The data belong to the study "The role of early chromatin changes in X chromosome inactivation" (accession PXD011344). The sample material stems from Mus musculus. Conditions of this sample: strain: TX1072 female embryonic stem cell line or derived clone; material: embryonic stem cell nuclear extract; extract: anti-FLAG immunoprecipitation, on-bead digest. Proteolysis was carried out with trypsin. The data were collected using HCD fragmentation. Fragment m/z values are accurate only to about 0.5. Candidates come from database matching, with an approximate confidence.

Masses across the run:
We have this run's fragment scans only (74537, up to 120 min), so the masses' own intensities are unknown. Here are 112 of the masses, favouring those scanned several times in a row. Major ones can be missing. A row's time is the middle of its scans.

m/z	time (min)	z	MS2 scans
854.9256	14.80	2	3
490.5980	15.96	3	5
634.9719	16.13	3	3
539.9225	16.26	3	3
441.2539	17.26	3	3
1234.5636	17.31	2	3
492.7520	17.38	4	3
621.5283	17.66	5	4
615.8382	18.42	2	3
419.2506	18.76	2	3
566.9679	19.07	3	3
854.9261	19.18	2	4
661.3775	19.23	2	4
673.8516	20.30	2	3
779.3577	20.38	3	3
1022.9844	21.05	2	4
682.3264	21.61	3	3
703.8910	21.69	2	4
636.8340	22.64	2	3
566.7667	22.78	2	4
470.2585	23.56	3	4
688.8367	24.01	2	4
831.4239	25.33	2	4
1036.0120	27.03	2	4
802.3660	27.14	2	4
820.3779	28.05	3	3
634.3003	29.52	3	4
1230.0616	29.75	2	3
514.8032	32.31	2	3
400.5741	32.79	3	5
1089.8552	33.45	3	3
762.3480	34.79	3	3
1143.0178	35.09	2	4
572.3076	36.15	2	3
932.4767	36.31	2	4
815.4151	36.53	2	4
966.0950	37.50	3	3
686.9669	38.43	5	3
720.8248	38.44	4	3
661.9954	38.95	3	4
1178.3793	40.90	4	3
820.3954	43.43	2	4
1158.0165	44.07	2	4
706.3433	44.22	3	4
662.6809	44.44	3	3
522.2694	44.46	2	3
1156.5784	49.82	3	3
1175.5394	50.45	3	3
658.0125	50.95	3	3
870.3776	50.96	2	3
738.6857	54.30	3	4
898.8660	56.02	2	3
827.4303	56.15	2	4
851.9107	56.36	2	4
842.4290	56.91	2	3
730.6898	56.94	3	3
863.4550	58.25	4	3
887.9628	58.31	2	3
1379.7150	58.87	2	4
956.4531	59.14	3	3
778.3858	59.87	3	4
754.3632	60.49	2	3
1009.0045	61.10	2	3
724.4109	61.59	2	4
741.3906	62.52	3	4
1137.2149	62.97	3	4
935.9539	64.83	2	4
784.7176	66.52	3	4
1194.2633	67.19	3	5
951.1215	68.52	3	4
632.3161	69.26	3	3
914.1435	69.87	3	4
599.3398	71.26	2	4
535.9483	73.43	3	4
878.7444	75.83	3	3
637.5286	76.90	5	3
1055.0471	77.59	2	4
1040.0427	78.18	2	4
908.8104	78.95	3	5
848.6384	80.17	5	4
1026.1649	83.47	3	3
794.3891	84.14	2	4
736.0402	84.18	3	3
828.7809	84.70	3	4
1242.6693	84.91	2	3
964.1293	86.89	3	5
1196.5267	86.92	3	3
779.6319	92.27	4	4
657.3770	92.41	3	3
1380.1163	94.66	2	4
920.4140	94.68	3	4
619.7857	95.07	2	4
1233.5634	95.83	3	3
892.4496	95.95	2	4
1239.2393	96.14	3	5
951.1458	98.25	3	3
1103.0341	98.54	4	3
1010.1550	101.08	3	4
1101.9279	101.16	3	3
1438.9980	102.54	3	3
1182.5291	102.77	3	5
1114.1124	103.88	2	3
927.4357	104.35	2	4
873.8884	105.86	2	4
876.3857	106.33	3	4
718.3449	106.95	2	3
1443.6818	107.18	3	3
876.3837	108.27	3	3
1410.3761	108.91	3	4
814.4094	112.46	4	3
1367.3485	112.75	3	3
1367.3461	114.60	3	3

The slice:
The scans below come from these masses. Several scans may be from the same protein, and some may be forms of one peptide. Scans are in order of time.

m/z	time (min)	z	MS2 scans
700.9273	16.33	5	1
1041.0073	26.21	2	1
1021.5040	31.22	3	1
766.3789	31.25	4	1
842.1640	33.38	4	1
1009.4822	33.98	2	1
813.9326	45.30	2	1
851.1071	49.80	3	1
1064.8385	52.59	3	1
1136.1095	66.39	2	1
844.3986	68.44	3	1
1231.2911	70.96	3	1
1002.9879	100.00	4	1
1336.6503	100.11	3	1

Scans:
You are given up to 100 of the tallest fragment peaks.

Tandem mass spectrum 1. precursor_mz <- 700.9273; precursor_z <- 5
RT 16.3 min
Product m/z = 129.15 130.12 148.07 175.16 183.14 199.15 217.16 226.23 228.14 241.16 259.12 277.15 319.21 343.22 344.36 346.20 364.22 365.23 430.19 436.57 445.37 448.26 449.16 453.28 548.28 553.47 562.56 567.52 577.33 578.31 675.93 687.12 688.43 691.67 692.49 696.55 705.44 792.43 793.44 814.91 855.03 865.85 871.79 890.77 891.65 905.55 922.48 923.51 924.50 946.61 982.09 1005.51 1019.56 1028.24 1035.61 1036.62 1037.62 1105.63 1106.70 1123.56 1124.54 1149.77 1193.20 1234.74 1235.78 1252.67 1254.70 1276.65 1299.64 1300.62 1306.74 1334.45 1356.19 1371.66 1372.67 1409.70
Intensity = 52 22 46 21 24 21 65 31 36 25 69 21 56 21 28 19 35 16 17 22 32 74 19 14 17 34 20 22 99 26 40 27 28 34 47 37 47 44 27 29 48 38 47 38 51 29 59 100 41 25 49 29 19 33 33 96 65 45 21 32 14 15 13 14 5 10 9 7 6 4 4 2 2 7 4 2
Peak identities: 175.16: y1 +R; 319.21: y3 +GS; 448.26: y4 +E; 577.33: y5 +E; 705.44: y6 +Q; 792.43: y7 +S; 445.37: y8 2+ +P; 946.61: y9 +G; 1371.66: y13; 891.65: y17 2+; 691.67: y20 3+ +PGH; 1149.77: y22 2+ +PK; 982.09: y27 3+; 228.14: b2 +LN; 343.22: b3 +D; 430.19: b4 +S; 1300.62: b11; 814.91: b22 3+; 1306.74: b24 2+ +LG; 871.79: b24 3+; 688.43: y6-NH3; 449.16: y4 13C; 578.31: y5 13C; 793.44: y7 13C; 1372.67: y13 13C
Possible identities:
* LNDSQSWNEEPKPGHSSVHPQSLGPSQEEGSR: confident, 99%
Protein: Junctional cadherin 5-associated protein (Jcad, Q5DTX6)

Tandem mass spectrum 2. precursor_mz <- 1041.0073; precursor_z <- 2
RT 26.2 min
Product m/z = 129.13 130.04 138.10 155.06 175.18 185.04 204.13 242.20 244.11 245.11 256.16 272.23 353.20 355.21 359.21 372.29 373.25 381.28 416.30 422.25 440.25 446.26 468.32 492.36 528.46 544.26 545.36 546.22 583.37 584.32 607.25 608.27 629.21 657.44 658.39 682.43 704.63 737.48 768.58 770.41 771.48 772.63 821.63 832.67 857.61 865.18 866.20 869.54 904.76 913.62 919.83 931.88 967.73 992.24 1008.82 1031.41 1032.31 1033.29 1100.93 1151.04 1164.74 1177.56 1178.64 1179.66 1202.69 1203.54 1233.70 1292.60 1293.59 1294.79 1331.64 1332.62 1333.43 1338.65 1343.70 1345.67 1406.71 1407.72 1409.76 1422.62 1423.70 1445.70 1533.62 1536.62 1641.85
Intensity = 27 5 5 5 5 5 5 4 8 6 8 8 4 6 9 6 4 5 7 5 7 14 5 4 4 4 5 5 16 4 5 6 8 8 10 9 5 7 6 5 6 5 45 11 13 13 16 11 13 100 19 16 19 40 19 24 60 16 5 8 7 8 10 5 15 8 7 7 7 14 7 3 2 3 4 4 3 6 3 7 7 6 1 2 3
Peak identities: 175.18: y1 +R; 272.23: y2 +P; 359.21: y3 +S; 446.26: y4 +S; 583.37: y5 +H; 682.43: y6 +V; 1202.69: y11; 1331.64: y12 +E; 1445.70: y13 +N; 1641.85: y15 +PV; 821.63: y15 2+; 865.18: y16 2+ +S; 913.62: y17 2+ +P; 155.06: b2 +GP; 256.16: b3 +T; 353.20: b4 +P; 440.25: b5 +S; 657.44: y12-H2O 2+; 138.10: b2-NH3; 422.25: b5-H2O; 1032.31: p-H2O 2+; 584.32: y5 13C; 1203.54: y11 13C; 1332.62: y12 13C
Possible identities:
* GPTPSPVNEQSSAFVHSSPR: confident, 99%
Protein: Junctional cadherin 5-associated protein (Jcad, Q5DTX6)

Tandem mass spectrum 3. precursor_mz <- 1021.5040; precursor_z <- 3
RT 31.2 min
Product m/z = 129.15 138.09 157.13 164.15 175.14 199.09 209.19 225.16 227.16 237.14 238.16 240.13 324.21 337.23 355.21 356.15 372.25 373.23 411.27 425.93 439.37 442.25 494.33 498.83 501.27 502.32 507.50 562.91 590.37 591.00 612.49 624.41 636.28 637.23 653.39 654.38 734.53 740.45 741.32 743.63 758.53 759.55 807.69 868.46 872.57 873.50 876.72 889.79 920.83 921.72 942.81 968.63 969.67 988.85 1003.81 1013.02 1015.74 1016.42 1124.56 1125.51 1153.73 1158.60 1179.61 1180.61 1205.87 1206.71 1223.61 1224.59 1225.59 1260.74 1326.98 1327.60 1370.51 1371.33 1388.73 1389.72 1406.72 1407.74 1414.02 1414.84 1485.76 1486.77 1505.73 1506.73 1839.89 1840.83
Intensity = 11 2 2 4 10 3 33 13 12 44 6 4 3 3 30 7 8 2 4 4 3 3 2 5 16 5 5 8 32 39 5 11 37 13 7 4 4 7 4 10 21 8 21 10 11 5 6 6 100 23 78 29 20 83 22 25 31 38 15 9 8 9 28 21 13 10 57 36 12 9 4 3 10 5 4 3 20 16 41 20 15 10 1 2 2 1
Peak identities: 175.14: y1 +R; 758.53: y8; 968.63: y10 +PL; 1158.60: y12 +SC; 1388.73: y14 +ET; 1485.76: y15 +P; 743.63: y15 2+; 807.69: y16 2+ +K; 1839.89: y18 +PE; 920.83: y18 2+; 1205.87: y23 2+; 1326.98: y25 2+ +NQ; 1370.51: y26 2+ +S; 1414.02: y27 2+ +S; 942.81: y27 3+; 237.14: b2 +HV; 324.21: b3 +S; 411.27: b4 +S; 653.39: b6 +NQ; 868.46: b8 +SQ; 498.83: b9 2+ +Q; 1124.56: b10 +Q; 562.91: b10 2+; 1223.61: b11 +V; 612.49: b11 2+; 157.13: y1-H2O; 734.53: y15-H2O 2+; 1260.74: y24-H2O 2+; 209.19: a2; 1015.74: p-H2O 3+; 759.55: y8 13C; 969.67: y10 13C; 1125.51: b10 13C; 1224.59: b11 13C; 1389.72: y14 13C; 1486.77: y15 13C; 1840.83: y18 13C
Possible identities:
* HVSSNQSQQQVPEKPETSCPLPSGSLAAR: confident, 99%
Protein: Junctional cadherin 5-associated protein (Jcad, Q5DTX6)

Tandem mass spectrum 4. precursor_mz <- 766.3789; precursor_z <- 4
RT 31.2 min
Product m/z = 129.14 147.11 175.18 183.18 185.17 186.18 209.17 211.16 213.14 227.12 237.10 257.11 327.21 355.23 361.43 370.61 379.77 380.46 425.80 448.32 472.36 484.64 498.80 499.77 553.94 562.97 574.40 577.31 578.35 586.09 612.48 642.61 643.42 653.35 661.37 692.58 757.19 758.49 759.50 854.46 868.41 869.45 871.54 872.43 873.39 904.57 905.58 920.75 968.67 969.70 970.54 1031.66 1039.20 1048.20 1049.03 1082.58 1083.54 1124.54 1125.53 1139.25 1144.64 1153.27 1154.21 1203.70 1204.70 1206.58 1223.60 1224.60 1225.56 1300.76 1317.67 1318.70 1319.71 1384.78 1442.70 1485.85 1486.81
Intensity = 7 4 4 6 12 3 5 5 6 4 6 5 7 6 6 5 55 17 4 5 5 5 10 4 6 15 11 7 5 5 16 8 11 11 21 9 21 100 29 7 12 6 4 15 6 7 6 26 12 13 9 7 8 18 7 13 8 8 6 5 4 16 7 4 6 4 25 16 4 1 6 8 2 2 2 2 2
The same neutral mass as scan 3, at another charge and at about the same time. Recurring here: that scan's b10 2+, b11, b11 2+, y1, y8, y10, y15 and y18 2+.
Peak identities: 175.18: y1 +R; 574.40: y6; 661.37: y7 +S; 758.49: y8 +P; 379.77: y8 2+; 871.54: y9 +L; 968.67: y10 +P; 1485.85: y15; 920.75: y18 2+ +PEK; 237.10: b2 +HV; 653.35: b6; 327.21: b6 2+; 868.41: b8 +SQ; 498.80: b9 2+ +Q; 1124.54: b10 +Q; 562.97: b10 2+; 1223.60: b11 +V; 612.48: b11 2+; 1048.20: b19 2+; 643.42: y7-H2O; 1206.58: b11-NH3; 1039.20: b19-H2O 2+; 209.17: a2; 872.43: y17 2+ or b25-H2O 3+; 1153.27: b21 2+ or y22-H2O 2+; 759.50: y8 13C; 869.45: b8 13C; 1125.53: b10 13C; 1224.60: b11 13C; 1486.81: y15 13C
Possible identities:
* HVSSNQSQQQVPEKPETSCPLPSGSLAAR: confident, 99%
Protein: Junctional cadherin 5-associated protein (Jcad, Q5DTX6)

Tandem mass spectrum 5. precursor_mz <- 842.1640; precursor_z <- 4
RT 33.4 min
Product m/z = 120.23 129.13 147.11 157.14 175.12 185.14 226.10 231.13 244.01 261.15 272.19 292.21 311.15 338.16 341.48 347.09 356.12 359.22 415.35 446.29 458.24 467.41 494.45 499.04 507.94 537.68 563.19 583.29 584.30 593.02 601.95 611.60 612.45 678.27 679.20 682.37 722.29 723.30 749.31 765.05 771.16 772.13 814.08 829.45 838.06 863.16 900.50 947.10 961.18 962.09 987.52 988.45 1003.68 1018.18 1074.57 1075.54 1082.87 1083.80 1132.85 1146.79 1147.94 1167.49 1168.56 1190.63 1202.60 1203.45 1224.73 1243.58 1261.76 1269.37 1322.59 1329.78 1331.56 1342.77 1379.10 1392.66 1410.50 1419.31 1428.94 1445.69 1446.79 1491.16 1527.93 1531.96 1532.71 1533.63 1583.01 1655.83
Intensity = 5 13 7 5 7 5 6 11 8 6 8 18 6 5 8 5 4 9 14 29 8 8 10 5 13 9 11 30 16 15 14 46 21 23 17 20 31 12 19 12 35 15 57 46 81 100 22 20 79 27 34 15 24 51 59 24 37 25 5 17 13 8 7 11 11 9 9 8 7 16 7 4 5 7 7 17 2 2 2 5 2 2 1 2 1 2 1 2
Compared with scan 2, the neutral mass is about 1284.63 Da heavier. The peaks in common include that scan's y2, y3, y4, y5, y6, y11, y12 and y13.
Peak identities: 175.12: y1 +R; 272.19: y2 +P; 359.22: y3 +S; 446.29: y4 +S; 583.29: y5 +H; 292.21: y5 2+; 682.37: y6 +V; 829.45: y7 +F; 415.35: y7 2+; 900.50: y8 +A; 987.52: y9 +S; 494.45: y9 2+; 1074.57: y10 +S; 1202.60: y11 +Q; 601.95: y11 2+; 1331.56: y12 +E; 1445.69: y13 +N; 1167.49: y22 2+; 563.19: b4; 678.27: b5 +D; 749.31: b6 +A; 467.41: b8 2+ +PS; 771.16: b14 2+; 863.16: b16 2+ +PS; 961.18: b18 2+ +PV; 1018.18: b19 2+ +N; 1082.87: b20 2+ +E; 722.29: b20 3+; 1146.79: b21 2+ +Q; 765.05: b21 3+; 1269.37: b24 2+ +SSA; 1392.66: b26 2+ +FV; 157.14: y1-H2O; 1003.68: y19-H2O 2+; 1224.73: b23-H2O 2+; 129.13: a1; 838.06: p-H2O 4+; 120.23: immonium F; 988.45: y9 13C; 1075.54: y10 13C; 1203.45: y11 13C; 1446.79: y13 13C
Possible identities:
* RQYDDAPSVPRGPTPSPVNEQSSAFVHSSPR: confident, 99%
Protein: Junctional cadherin 5-associated protein (Jcad, Q5DTX6)

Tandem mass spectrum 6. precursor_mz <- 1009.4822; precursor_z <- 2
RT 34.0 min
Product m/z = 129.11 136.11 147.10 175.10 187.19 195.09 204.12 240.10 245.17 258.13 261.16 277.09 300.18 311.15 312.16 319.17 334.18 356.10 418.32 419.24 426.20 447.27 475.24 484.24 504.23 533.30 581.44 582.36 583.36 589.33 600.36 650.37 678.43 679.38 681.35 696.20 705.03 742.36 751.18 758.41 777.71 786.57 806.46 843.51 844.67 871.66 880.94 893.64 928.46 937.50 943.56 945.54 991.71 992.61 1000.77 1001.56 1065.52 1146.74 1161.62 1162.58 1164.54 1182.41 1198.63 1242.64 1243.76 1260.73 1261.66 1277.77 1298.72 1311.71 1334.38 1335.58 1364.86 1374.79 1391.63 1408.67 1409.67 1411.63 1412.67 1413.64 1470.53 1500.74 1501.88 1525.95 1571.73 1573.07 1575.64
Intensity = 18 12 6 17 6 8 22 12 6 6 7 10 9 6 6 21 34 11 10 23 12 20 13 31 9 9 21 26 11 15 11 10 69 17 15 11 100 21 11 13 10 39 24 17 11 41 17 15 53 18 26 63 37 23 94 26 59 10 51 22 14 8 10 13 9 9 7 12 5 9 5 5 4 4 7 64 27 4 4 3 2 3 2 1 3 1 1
Peak identities: 175.10: y1 +R; 504.23: y4 +SQN; 742.36: y6 +HT; 928.46: y8 +GE; 1065.52: y9 +H; 533.30: y9 2+; 1164.54: y10 +V; 1311.71: y11 +F; 1408.67: y12 +P; 705.03: y12 2+; 1571.73: y13 +Y; 786.57: y13 2+; 871.66: y15 2+ +GL; 277.09: b2 +FE; 334.18: b3 +G; 447.27: b4 +L; 1391.63: y12-NH3; 419.24: a4; 582.36: a5; 1000.77: p-H2O 2+; 136.11: immonium Y; 1409.67: y12 13C
Possible identities:
* FEGLYPFVHGEHTSQNR: confident, 99%
Protein: Junctional cadherin 5-associated protein (Jcad, Q5DTX6)

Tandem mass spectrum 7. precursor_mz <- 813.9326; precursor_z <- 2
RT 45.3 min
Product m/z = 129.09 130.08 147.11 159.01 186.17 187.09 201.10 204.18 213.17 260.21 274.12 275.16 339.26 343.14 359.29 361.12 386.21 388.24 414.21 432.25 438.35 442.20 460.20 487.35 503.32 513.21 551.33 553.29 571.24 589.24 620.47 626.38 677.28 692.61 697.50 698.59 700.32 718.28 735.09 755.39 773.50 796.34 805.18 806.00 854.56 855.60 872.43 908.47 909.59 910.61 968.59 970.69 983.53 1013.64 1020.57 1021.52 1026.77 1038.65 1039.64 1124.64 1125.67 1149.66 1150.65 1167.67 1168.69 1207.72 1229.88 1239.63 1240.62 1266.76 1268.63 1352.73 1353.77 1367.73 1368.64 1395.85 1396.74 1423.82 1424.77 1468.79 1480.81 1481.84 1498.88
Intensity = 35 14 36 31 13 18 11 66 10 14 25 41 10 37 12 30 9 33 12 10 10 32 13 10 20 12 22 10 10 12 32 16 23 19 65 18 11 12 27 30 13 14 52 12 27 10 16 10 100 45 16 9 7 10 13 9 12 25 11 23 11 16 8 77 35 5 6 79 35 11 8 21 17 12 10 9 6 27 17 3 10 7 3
Peak identities: 147.11: y1 +K; 260.21: y2 +I; 359.29: y3 +V; 487.35: y4 +K; 697.50: y6 +PL; 909.59: y8 +PD; 1038.65: y9 +E; 1167.67: y10 +E; 1266.76: y11 +V; 1353.77: y12 +S; 1468.79: y13 +D; 735.09: y13 2+; 159.01: b2 +SA; 274.12: b3 +D; 361.12: b4 +S; 460.20: b5 +V; 589.24: b6 +E; 718.28: b7 +E; 1268.63: b12; 1367.73: b13 +V; 1480.81: b14 +I; 129.09: y1-H2O; 1020.57: y9-H2O; 1149.66: y10-H2O; 343.14: b4-H2O; 442.20: b5-H2O; 571.24: b6-H2O; 700.32: b7-H2O; 432.25: a5; 805.18: p-H2O 2+; 698.59: y6 13C; 910.61: y8 13C; 1021.52: y9-H2O 13C; 1039.64: y9 13C; 1168.69: y10 13C; 1368.64: b13 13C; 1481.84: b14 13C
Possible identities:
* SADSVEEPDPLKVIK: confident, 99%
Protein: Junctional cadherin 5-associated protein (Jcad, Q5DTX6)

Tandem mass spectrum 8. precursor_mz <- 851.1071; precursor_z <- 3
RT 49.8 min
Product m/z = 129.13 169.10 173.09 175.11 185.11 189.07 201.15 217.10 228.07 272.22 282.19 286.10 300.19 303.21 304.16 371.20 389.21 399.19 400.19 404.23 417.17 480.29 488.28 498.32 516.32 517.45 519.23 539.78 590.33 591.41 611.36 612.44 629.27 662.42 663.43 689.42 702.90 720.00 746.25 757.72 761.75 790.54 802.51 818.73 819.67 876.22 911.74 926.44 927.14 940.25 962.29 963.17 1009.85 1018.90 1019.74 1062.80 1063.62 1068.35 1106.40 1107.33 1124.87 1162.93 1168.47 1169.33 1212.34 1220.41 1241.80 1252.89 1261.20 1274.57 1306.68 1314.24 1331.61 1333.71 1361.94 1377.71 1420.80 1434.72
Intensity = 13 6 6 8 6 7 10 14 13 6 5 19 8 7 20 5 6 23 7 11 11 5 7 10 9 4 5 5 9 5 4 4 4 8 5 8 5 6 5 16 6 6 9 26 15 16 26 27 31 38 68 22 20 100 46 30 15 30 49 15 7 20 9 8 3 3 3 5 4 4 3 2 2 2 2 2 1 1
Peak identities: 175.11: y1 +R; 404.23: y3 +KT; 519.23: y4 +D; 590.33: y5 +A; 689.42: y6 +V; 802.51: y7 +L; 1306.68: y11; 1420.80: y12 +N; 818.73: y14 2+ +TN; 876.22: y15 2+ +D; 926.44: y16 2+ +T; 962.29: y17 2+ +A; 1018.90: y18 2+ +L; 1068.35: y19 2+ +V; 1124.87: y20 2+ +L; 1168.47: y21 2+ +S; 217.10: b2 +SE; 304.16: b3 +S; 417.17: b4 +L; 516.32: b5 +V; 629.27: b6 +L; 286.10: b3-H2O; 399.19: b4-H2O; 498.32: b5-H2O; 611.36: b6-H2O; 189.07: a2; 389.21: a4; 488.28: a5; 1009.85: y18-H2O 2+ or y18-NH3 2+; 400.19: b4-H2O 13C
Possible identities:
* SESLVLATDTNNNDFKLVADKTR: confident, 99%
Protein: Junctional cadherin 5-associated protein (Jcad, Q5DTX6)

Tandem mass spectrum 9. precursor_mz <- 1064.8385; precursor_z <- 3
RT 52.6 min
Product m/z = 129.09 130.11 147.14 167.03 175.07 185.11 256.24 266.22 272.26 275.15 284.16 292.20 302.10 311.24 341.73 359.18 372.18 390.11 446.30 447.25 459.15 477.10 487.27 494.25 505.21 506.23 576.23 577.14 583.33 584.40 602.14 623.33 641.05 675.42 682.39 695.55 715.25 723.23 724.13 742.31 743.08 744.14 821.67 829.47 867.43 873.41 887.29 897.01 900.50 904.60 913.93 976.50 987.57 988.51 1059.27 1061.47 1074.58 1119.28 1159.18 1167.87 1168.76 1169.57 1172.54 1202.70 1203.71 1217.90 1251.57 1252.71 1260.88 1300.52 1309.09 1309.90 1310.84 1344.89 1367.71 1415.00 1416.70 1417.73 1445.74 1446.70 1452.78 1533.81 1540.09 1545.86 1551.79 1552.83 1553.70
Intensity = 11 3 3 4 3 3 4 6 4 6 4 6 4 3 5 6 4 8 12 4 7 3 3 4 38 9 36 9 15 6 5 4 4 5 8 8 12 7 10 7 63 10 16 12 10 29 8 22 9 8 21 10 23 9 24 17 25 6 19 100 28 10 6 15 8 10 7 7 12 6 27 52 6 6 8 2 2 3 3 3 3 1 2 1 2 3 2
Against scan 5, the neutral mass is about 173.13 Da lighter. Shared peaks include that scan's y6, y7, y8, y9, y10, y11, y13 and y22 2+. Moved by the same mass: scan 5's b4 to 390.11 (b3 here), b5 to 505.21 (b4 here), b6 to 576.23 (b5 here).
Peak identities: 175.07: y1 +R; 272.26: y2 +P; 359.18: y3 +S; 446.30: y4 +S; 583.33: y5 +H; 292.20: y5 2+; 682.39: y6 +V; 341.73: y6 2+; 829.47: y7 +F; 900.50: y8 +A; 987.57: y9 +S; 1074.58: y10 +S; 1202.70: y11 +Q; 1445.74: y13 +NE; 821.67: y15 2+ +PV; 913.93: y17 2+ +PS; 1119.28: y21 2+; 1167.87: y22 2+ +P; 1260.88: y24 2+ +SV; 1309.09: y25 2+ +P; 873.41: y25 3+; 1344.89: y26 2+ +A; 897.01: y26 3+; 275.15: b2 +[Gln->pyro-Glu]-QY; 390.11: b3 +D; 505.21: b4 +D; 576.23: b5 +A; 1367.71: b13; 1551.79: b15 +PS; 1417.73: b27 2+; 904.60: y17-H2O 2+; 372.18: b3-H2O; 487.27: b4-H2O; 742.31: b7-H2O; 1533.81: b15-H2O; 1059.27: p-H2O 3+; 447.25: y4 13C; 506.23: b4 13C; 577.14: b5 13C; 584.40: y5 13C; 988.51: y9 13C; 1203.71: y11 13C
Possible identities:
* [Gln->pyro-Glu]-QYDDAPSVPRGPTPSPVNEQSSAFVHSSPR: confident, 99%
Protein: Junctional cadherin 5-associated protein (Jcad, Q5DTX6)

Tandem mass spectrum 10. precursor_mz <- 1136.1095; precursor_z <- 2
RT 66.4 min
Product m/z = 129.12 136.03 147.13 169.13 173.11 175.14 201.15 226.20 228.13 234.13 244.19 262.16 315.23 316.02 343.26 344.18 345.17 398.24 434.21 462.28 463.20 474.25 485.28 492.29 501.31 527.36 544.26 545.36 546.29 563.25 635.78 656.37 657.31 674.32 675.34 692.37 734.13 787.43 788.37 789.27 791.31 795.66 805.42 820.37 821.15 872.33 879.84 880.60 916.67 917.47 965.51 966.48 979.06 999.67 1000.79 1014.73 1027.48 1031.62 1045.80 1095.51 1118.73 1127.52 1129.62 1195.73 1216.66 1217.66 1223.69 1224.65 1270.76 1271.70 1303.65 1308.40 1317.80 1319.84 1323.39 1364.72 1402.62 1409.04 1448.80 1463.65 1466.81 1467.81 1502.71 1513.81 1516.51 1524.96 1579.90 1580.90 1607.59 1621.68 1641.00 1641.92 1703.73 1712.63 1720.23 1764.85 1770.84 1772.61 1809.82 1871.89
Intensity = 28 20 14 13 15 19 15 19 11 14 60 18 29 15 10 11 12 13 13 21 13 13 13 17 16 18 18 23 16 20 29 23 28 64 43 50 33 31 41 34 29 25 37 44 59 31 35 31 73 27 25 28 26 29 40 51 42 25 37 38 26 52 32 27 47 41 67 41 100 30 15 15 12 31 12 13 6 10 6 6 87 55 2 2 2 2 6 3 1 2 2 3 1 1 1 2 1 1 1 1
Peak identities: 147.13: y1 +K; 244.19: y2 +P; 343.26: y3 +V; 501.31: y5 +TG; 1270.76: y12; 635.78: y12 2+; 1466.81: y14 +PV; 734.13: y14 2+; 1579.90: y15 +I; 979.06: y18 2+ +FTE; 201.15: b2 +SL; 315.23: b3 +N; 462.28: b4 +F; 563.25: b5 +T; 692.37: b6 +E; 805.42: b7 +I; 1463.65: b13; 1770.84: b16 +GHI; 1871.89: b17 +T; 1014.73: b19 2+ +GV; 129.12: y1-H2O; 226.20: y2-H2O; 1448.80: y14-H2O; 545.36: b5-H2O; 674.32: b6-H2O; 787.43: b7-H2O; 788.37: b7-NH3; 1502.71: b14-H2O; 173.11: a2; 434.21: a4; 1127.52: p-H2O 2+; 1271.70: y12 13C; 1467.81: y14 13C; 1580.90: y15 13C
Possible identities:
* SLNFTEIPVPLHDGHITGVPK: confident, 99%
Protein: Junctional cadherin 5-associated protein (Jcad, Q5DTX6)

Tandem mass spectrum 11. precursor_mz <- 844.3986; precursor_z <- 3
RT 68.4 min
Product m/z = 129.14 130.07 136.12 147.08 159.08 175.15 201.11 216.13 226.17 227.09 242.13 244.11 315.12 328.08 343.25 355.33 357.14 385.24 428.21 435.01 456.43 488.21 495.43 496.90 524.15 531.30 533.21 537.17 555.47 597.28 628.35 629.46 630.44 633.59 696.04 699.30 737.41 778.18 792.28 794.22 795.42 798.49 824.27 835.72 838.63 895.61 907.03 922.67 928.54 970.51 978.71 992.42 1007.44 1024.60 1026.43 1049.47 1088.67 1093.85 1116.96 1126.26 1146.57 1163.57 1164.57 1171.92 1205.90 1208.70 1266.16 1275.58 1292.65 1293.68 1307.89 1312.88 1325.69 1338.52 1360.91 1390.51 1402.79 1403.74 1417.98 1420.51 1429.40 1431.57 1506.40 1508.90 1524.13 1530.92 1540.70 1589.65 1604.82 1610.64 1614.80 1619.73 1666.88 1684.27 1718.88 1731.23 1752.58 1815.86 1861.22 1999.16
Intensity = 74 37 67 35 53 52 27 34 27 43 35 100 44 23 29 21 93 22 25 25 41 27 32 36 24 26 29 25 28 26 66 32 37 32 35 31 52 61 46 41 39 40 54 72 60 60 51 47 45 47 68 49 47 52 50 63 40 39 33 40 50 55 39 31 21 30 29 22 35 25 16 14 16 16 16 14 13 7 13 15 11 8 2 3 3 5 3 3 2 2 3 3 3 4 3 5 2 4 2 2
Peak identities: no ion series assigned
Possible identities: none found

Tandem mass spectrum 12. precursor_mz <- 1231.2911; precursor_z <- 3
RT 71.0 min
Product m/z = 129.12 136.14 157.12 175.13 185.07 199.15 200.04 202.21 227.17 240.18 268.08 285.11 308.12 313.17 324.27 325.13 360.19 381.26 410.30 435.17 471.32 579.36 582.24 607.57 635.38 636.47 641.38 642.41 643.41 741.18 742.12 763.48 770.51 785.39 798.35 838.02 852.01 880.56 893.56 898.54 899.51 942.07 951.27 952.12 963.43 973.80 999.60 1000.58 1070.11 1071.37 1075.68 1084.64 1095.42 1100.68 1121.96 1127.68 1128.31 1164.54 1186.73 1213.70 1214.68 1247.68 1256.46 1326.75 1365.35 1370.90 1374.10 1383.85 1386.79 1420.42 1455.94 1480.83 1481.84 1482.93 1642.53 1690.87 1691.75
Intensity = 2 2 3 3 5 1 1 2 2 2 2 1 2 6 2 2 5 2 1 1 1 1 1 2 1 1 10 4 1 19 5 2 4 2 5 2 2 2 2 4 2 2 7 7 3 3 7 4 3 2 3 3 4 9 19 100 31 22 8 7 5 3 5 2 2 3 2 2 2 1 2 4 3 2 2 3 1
Peak identities: 175.13: y1 +R; 360.19: y3 +GK; 641.38: y6 +PAI; 770.51: y7 +E; 898.54: y8 +Q; 999.60: y9 +T; 1100.68: y10 +T; 1213.70: y11 +L; 1480.83: y14 +PGL; 741.18: y14 2+; 973.80: y18 2+; 1127.68: y30 3+; 185.07: b2 +LA; 313.17: b3 +Q; 1186.73: b10-H2O; 1247.68: a11; 136.14: immonium Y; 642.41: y6 13C; 899.51: y8 13C; 1000.58: y9 13C; 1214.68: y11 13C; 1481.84: y14 13C
Possible identities:
* LAQPPEFYEEAKLDDTSYNPGLLTTQEPAIGKR: confident, 99%
Protein: Junctional cadherin 5-associated protein (Jcad, Q5DTX6)

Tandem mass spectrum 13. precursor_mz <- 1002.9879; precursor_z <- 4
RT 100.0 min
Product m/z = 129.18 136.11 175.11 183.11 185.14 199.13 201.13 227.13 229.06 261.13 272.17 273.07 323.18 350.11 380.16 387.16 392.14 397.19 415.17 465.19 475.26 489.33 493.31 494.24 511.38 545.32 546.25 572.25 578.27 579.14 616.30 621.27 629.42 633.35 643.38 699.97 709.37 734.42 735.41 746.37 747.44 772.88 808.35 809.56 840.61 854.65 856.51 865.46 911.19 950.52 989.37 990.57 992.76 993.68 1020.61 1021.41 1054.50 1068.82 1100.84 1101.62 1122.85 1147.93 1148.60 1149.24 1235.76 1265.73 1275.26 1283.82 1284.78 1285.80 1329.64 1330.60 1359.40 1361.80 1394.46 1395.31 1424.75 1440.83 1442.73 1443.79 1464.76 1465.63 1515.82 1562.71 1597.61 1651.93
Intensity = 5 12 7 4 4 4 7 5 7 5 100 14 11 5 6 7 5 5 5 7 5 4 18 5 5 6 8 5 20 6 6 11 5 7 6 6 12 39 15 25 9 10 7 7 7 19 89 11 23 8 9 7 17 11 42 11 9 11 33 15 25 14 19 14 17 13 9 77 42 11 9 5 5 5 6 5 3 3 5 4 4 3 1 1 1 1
Peak identities: 175.11: y1 +R; 272.17: y2 +P; 387.16: y3 +D; 746.37: y6 +PFD; 1464.76: y13; 992.76: y18 2+; 1122.85: y20 2+ +PY; 1283.82: y23 2+ +PPQ; 856.51: y23 3+; 1020.61: y28 3+; 1100.84: y31 3+ +PGS; 229.06: b2 +DL; 392.14: b3 +Y; 578.27: b5 +DA; 709.37: b6 +M; 950.52: b9 +PGS; 1442.73: b14; 489.33: b4-H2O; 1424.75: b14-H2O; 201.13: a2; 1329.64: b13 or b26 2+; 136.11: immonium Y; 579.14: b5 13C; 747.44: y6 13C; 1443.79: b14 13C; 1465.63: y13 13C
Possible identities:
* DLYDAMPGSPPQGLPPQPYPIATHGGSIQYIPFDDPR via the M+1 peak: likely, 75%
* DLYDAMPGSPPQGLPPQPYPIATHGGSIQ[Deamidated]YIPFDDPR: unlikely, 5%
Protein: Junctional cadherin 5-associated protein (Jcad, Q5DTX6)

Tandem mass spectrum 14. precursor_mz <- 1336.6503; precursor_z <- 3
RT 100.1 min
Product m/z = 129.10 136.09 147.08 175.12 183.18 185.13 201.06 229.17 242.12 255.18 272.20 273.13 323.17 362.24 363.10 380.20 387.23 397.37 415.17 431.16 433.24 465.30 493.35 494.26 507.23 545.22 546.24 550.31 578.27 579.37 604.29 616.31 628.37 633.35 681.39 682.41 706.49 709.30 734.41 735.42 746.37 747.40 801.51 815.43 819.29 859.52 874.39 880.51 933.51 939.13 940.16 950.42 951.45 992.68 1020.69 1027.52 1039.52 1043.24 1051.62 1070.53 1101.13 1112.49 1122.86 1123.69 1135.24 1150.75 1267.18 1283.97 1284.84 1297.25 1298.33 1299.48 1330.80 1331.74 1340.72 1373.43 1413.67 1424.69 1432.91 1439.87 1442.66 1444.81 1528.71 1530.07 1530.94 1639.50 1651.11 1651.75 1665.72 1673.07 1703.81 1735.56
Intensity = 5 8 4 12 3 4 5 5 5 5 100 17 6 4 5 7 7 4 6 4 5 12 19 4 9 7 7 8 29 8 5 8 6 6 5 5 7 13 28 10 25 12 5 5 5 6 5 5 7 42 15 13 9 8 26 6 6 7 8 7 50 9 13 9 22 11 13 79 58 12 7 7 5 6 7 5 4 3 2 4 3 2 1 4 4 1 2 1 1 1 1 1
Peak identities: 175.12: y1 +R; 272.20: y2 +P; 387.23: y3 +D; 746.37: y6 +PFD; 859.52: y7 +I; 1150.75: y9 +QY; 801.51: y14 2+; 992.68: y18 2+; 1122.86: y20 2+ +PY; 1283.97: y23 2+ +PPQ; 1432.91: y26 2+ +QGL; 1530.07: y28 2+ +PP; 229.17: b2 +DL; 507.23: b4 +YD; 578.27: b5 +A; 709.30: b6 +M; 950.42: b9 +PGS; 1442.66: b14; 255.18: y2-NH3; 1424.69: b14-H2O; 201.06: a2; 550.31: a5; 136.09: immonium Y; 579.37: b5 13C; 747.40: y6 13C; 951.45: b9 13C
Possible identities:
* DLYDAMPGSPPQGLPPQPYPIATHGGSIQYIPFDDPR: probable, 90%
Protein: Junctional cadherin 5-associated protein (Jcad, Q5DTX6)

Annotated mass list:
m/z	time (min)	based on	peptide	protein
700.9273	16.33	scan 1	LNDSQSWNEEPKPGHSSVHPQSLGPSQEEGSR	Jcad
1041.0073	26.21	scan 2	GPTPSPVNEQSSAFVHSSPR	Jcad
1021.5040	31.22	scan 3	HVSSNQSQQQVPEKPETSCPLPSGSLAAR	Jcad
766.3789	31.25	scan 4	HVSSNQSQQQVPEKPETSCPLPSGSLAAR	Jcad
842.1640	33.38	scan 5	RQYDDAPSVPRGPTPSPVNEQSSAFVHSSPR	Jcad
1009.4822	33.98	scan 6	FEGLYPFVHGEHTSQNR	Jcad
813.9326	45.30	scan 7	SADSVEEPDPLKVIK	Jcad
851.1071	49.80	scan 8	SESLVLATDTNNNDFKLVADKTR	Jcad
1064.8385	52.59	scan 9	[Gln->pyro-Glu]-QYDDAPSVPRGPTPSPVNEQSSAFVHSSPR	Jcad
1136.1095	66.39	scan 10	SLNFTEIPVPLHDGHITGVPK	Jcad
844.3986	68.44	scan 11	unknown	-
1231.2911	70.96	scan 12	LAQPPEFYEEAKLDDTSYNPGLLTTQEPAIGKR	Jcad
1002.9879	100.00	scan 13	DLYDAMPGSPPQGLPPQPYPIATHGGSIQYIPFDDPR via the M+1 peak (uncertain)	Jcad
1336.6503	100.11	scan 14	DLYDAMPGSPPQGLPPQPYPIATHGGSIQYIPFDDPR	Jcad

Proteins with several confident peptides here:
- Scans 1, 2, 3, 4, 5, 6, 7, 8, 9, 10, 12, 13 and 14: 11 peptides of Junctional cadherin 5-associated protein (Jcad, Q5DTX6). These scans cover residues 205-221, 235-255, 368-433, 439-501, 589-611, 893-924 and 1245-1259 of its 1320 residues.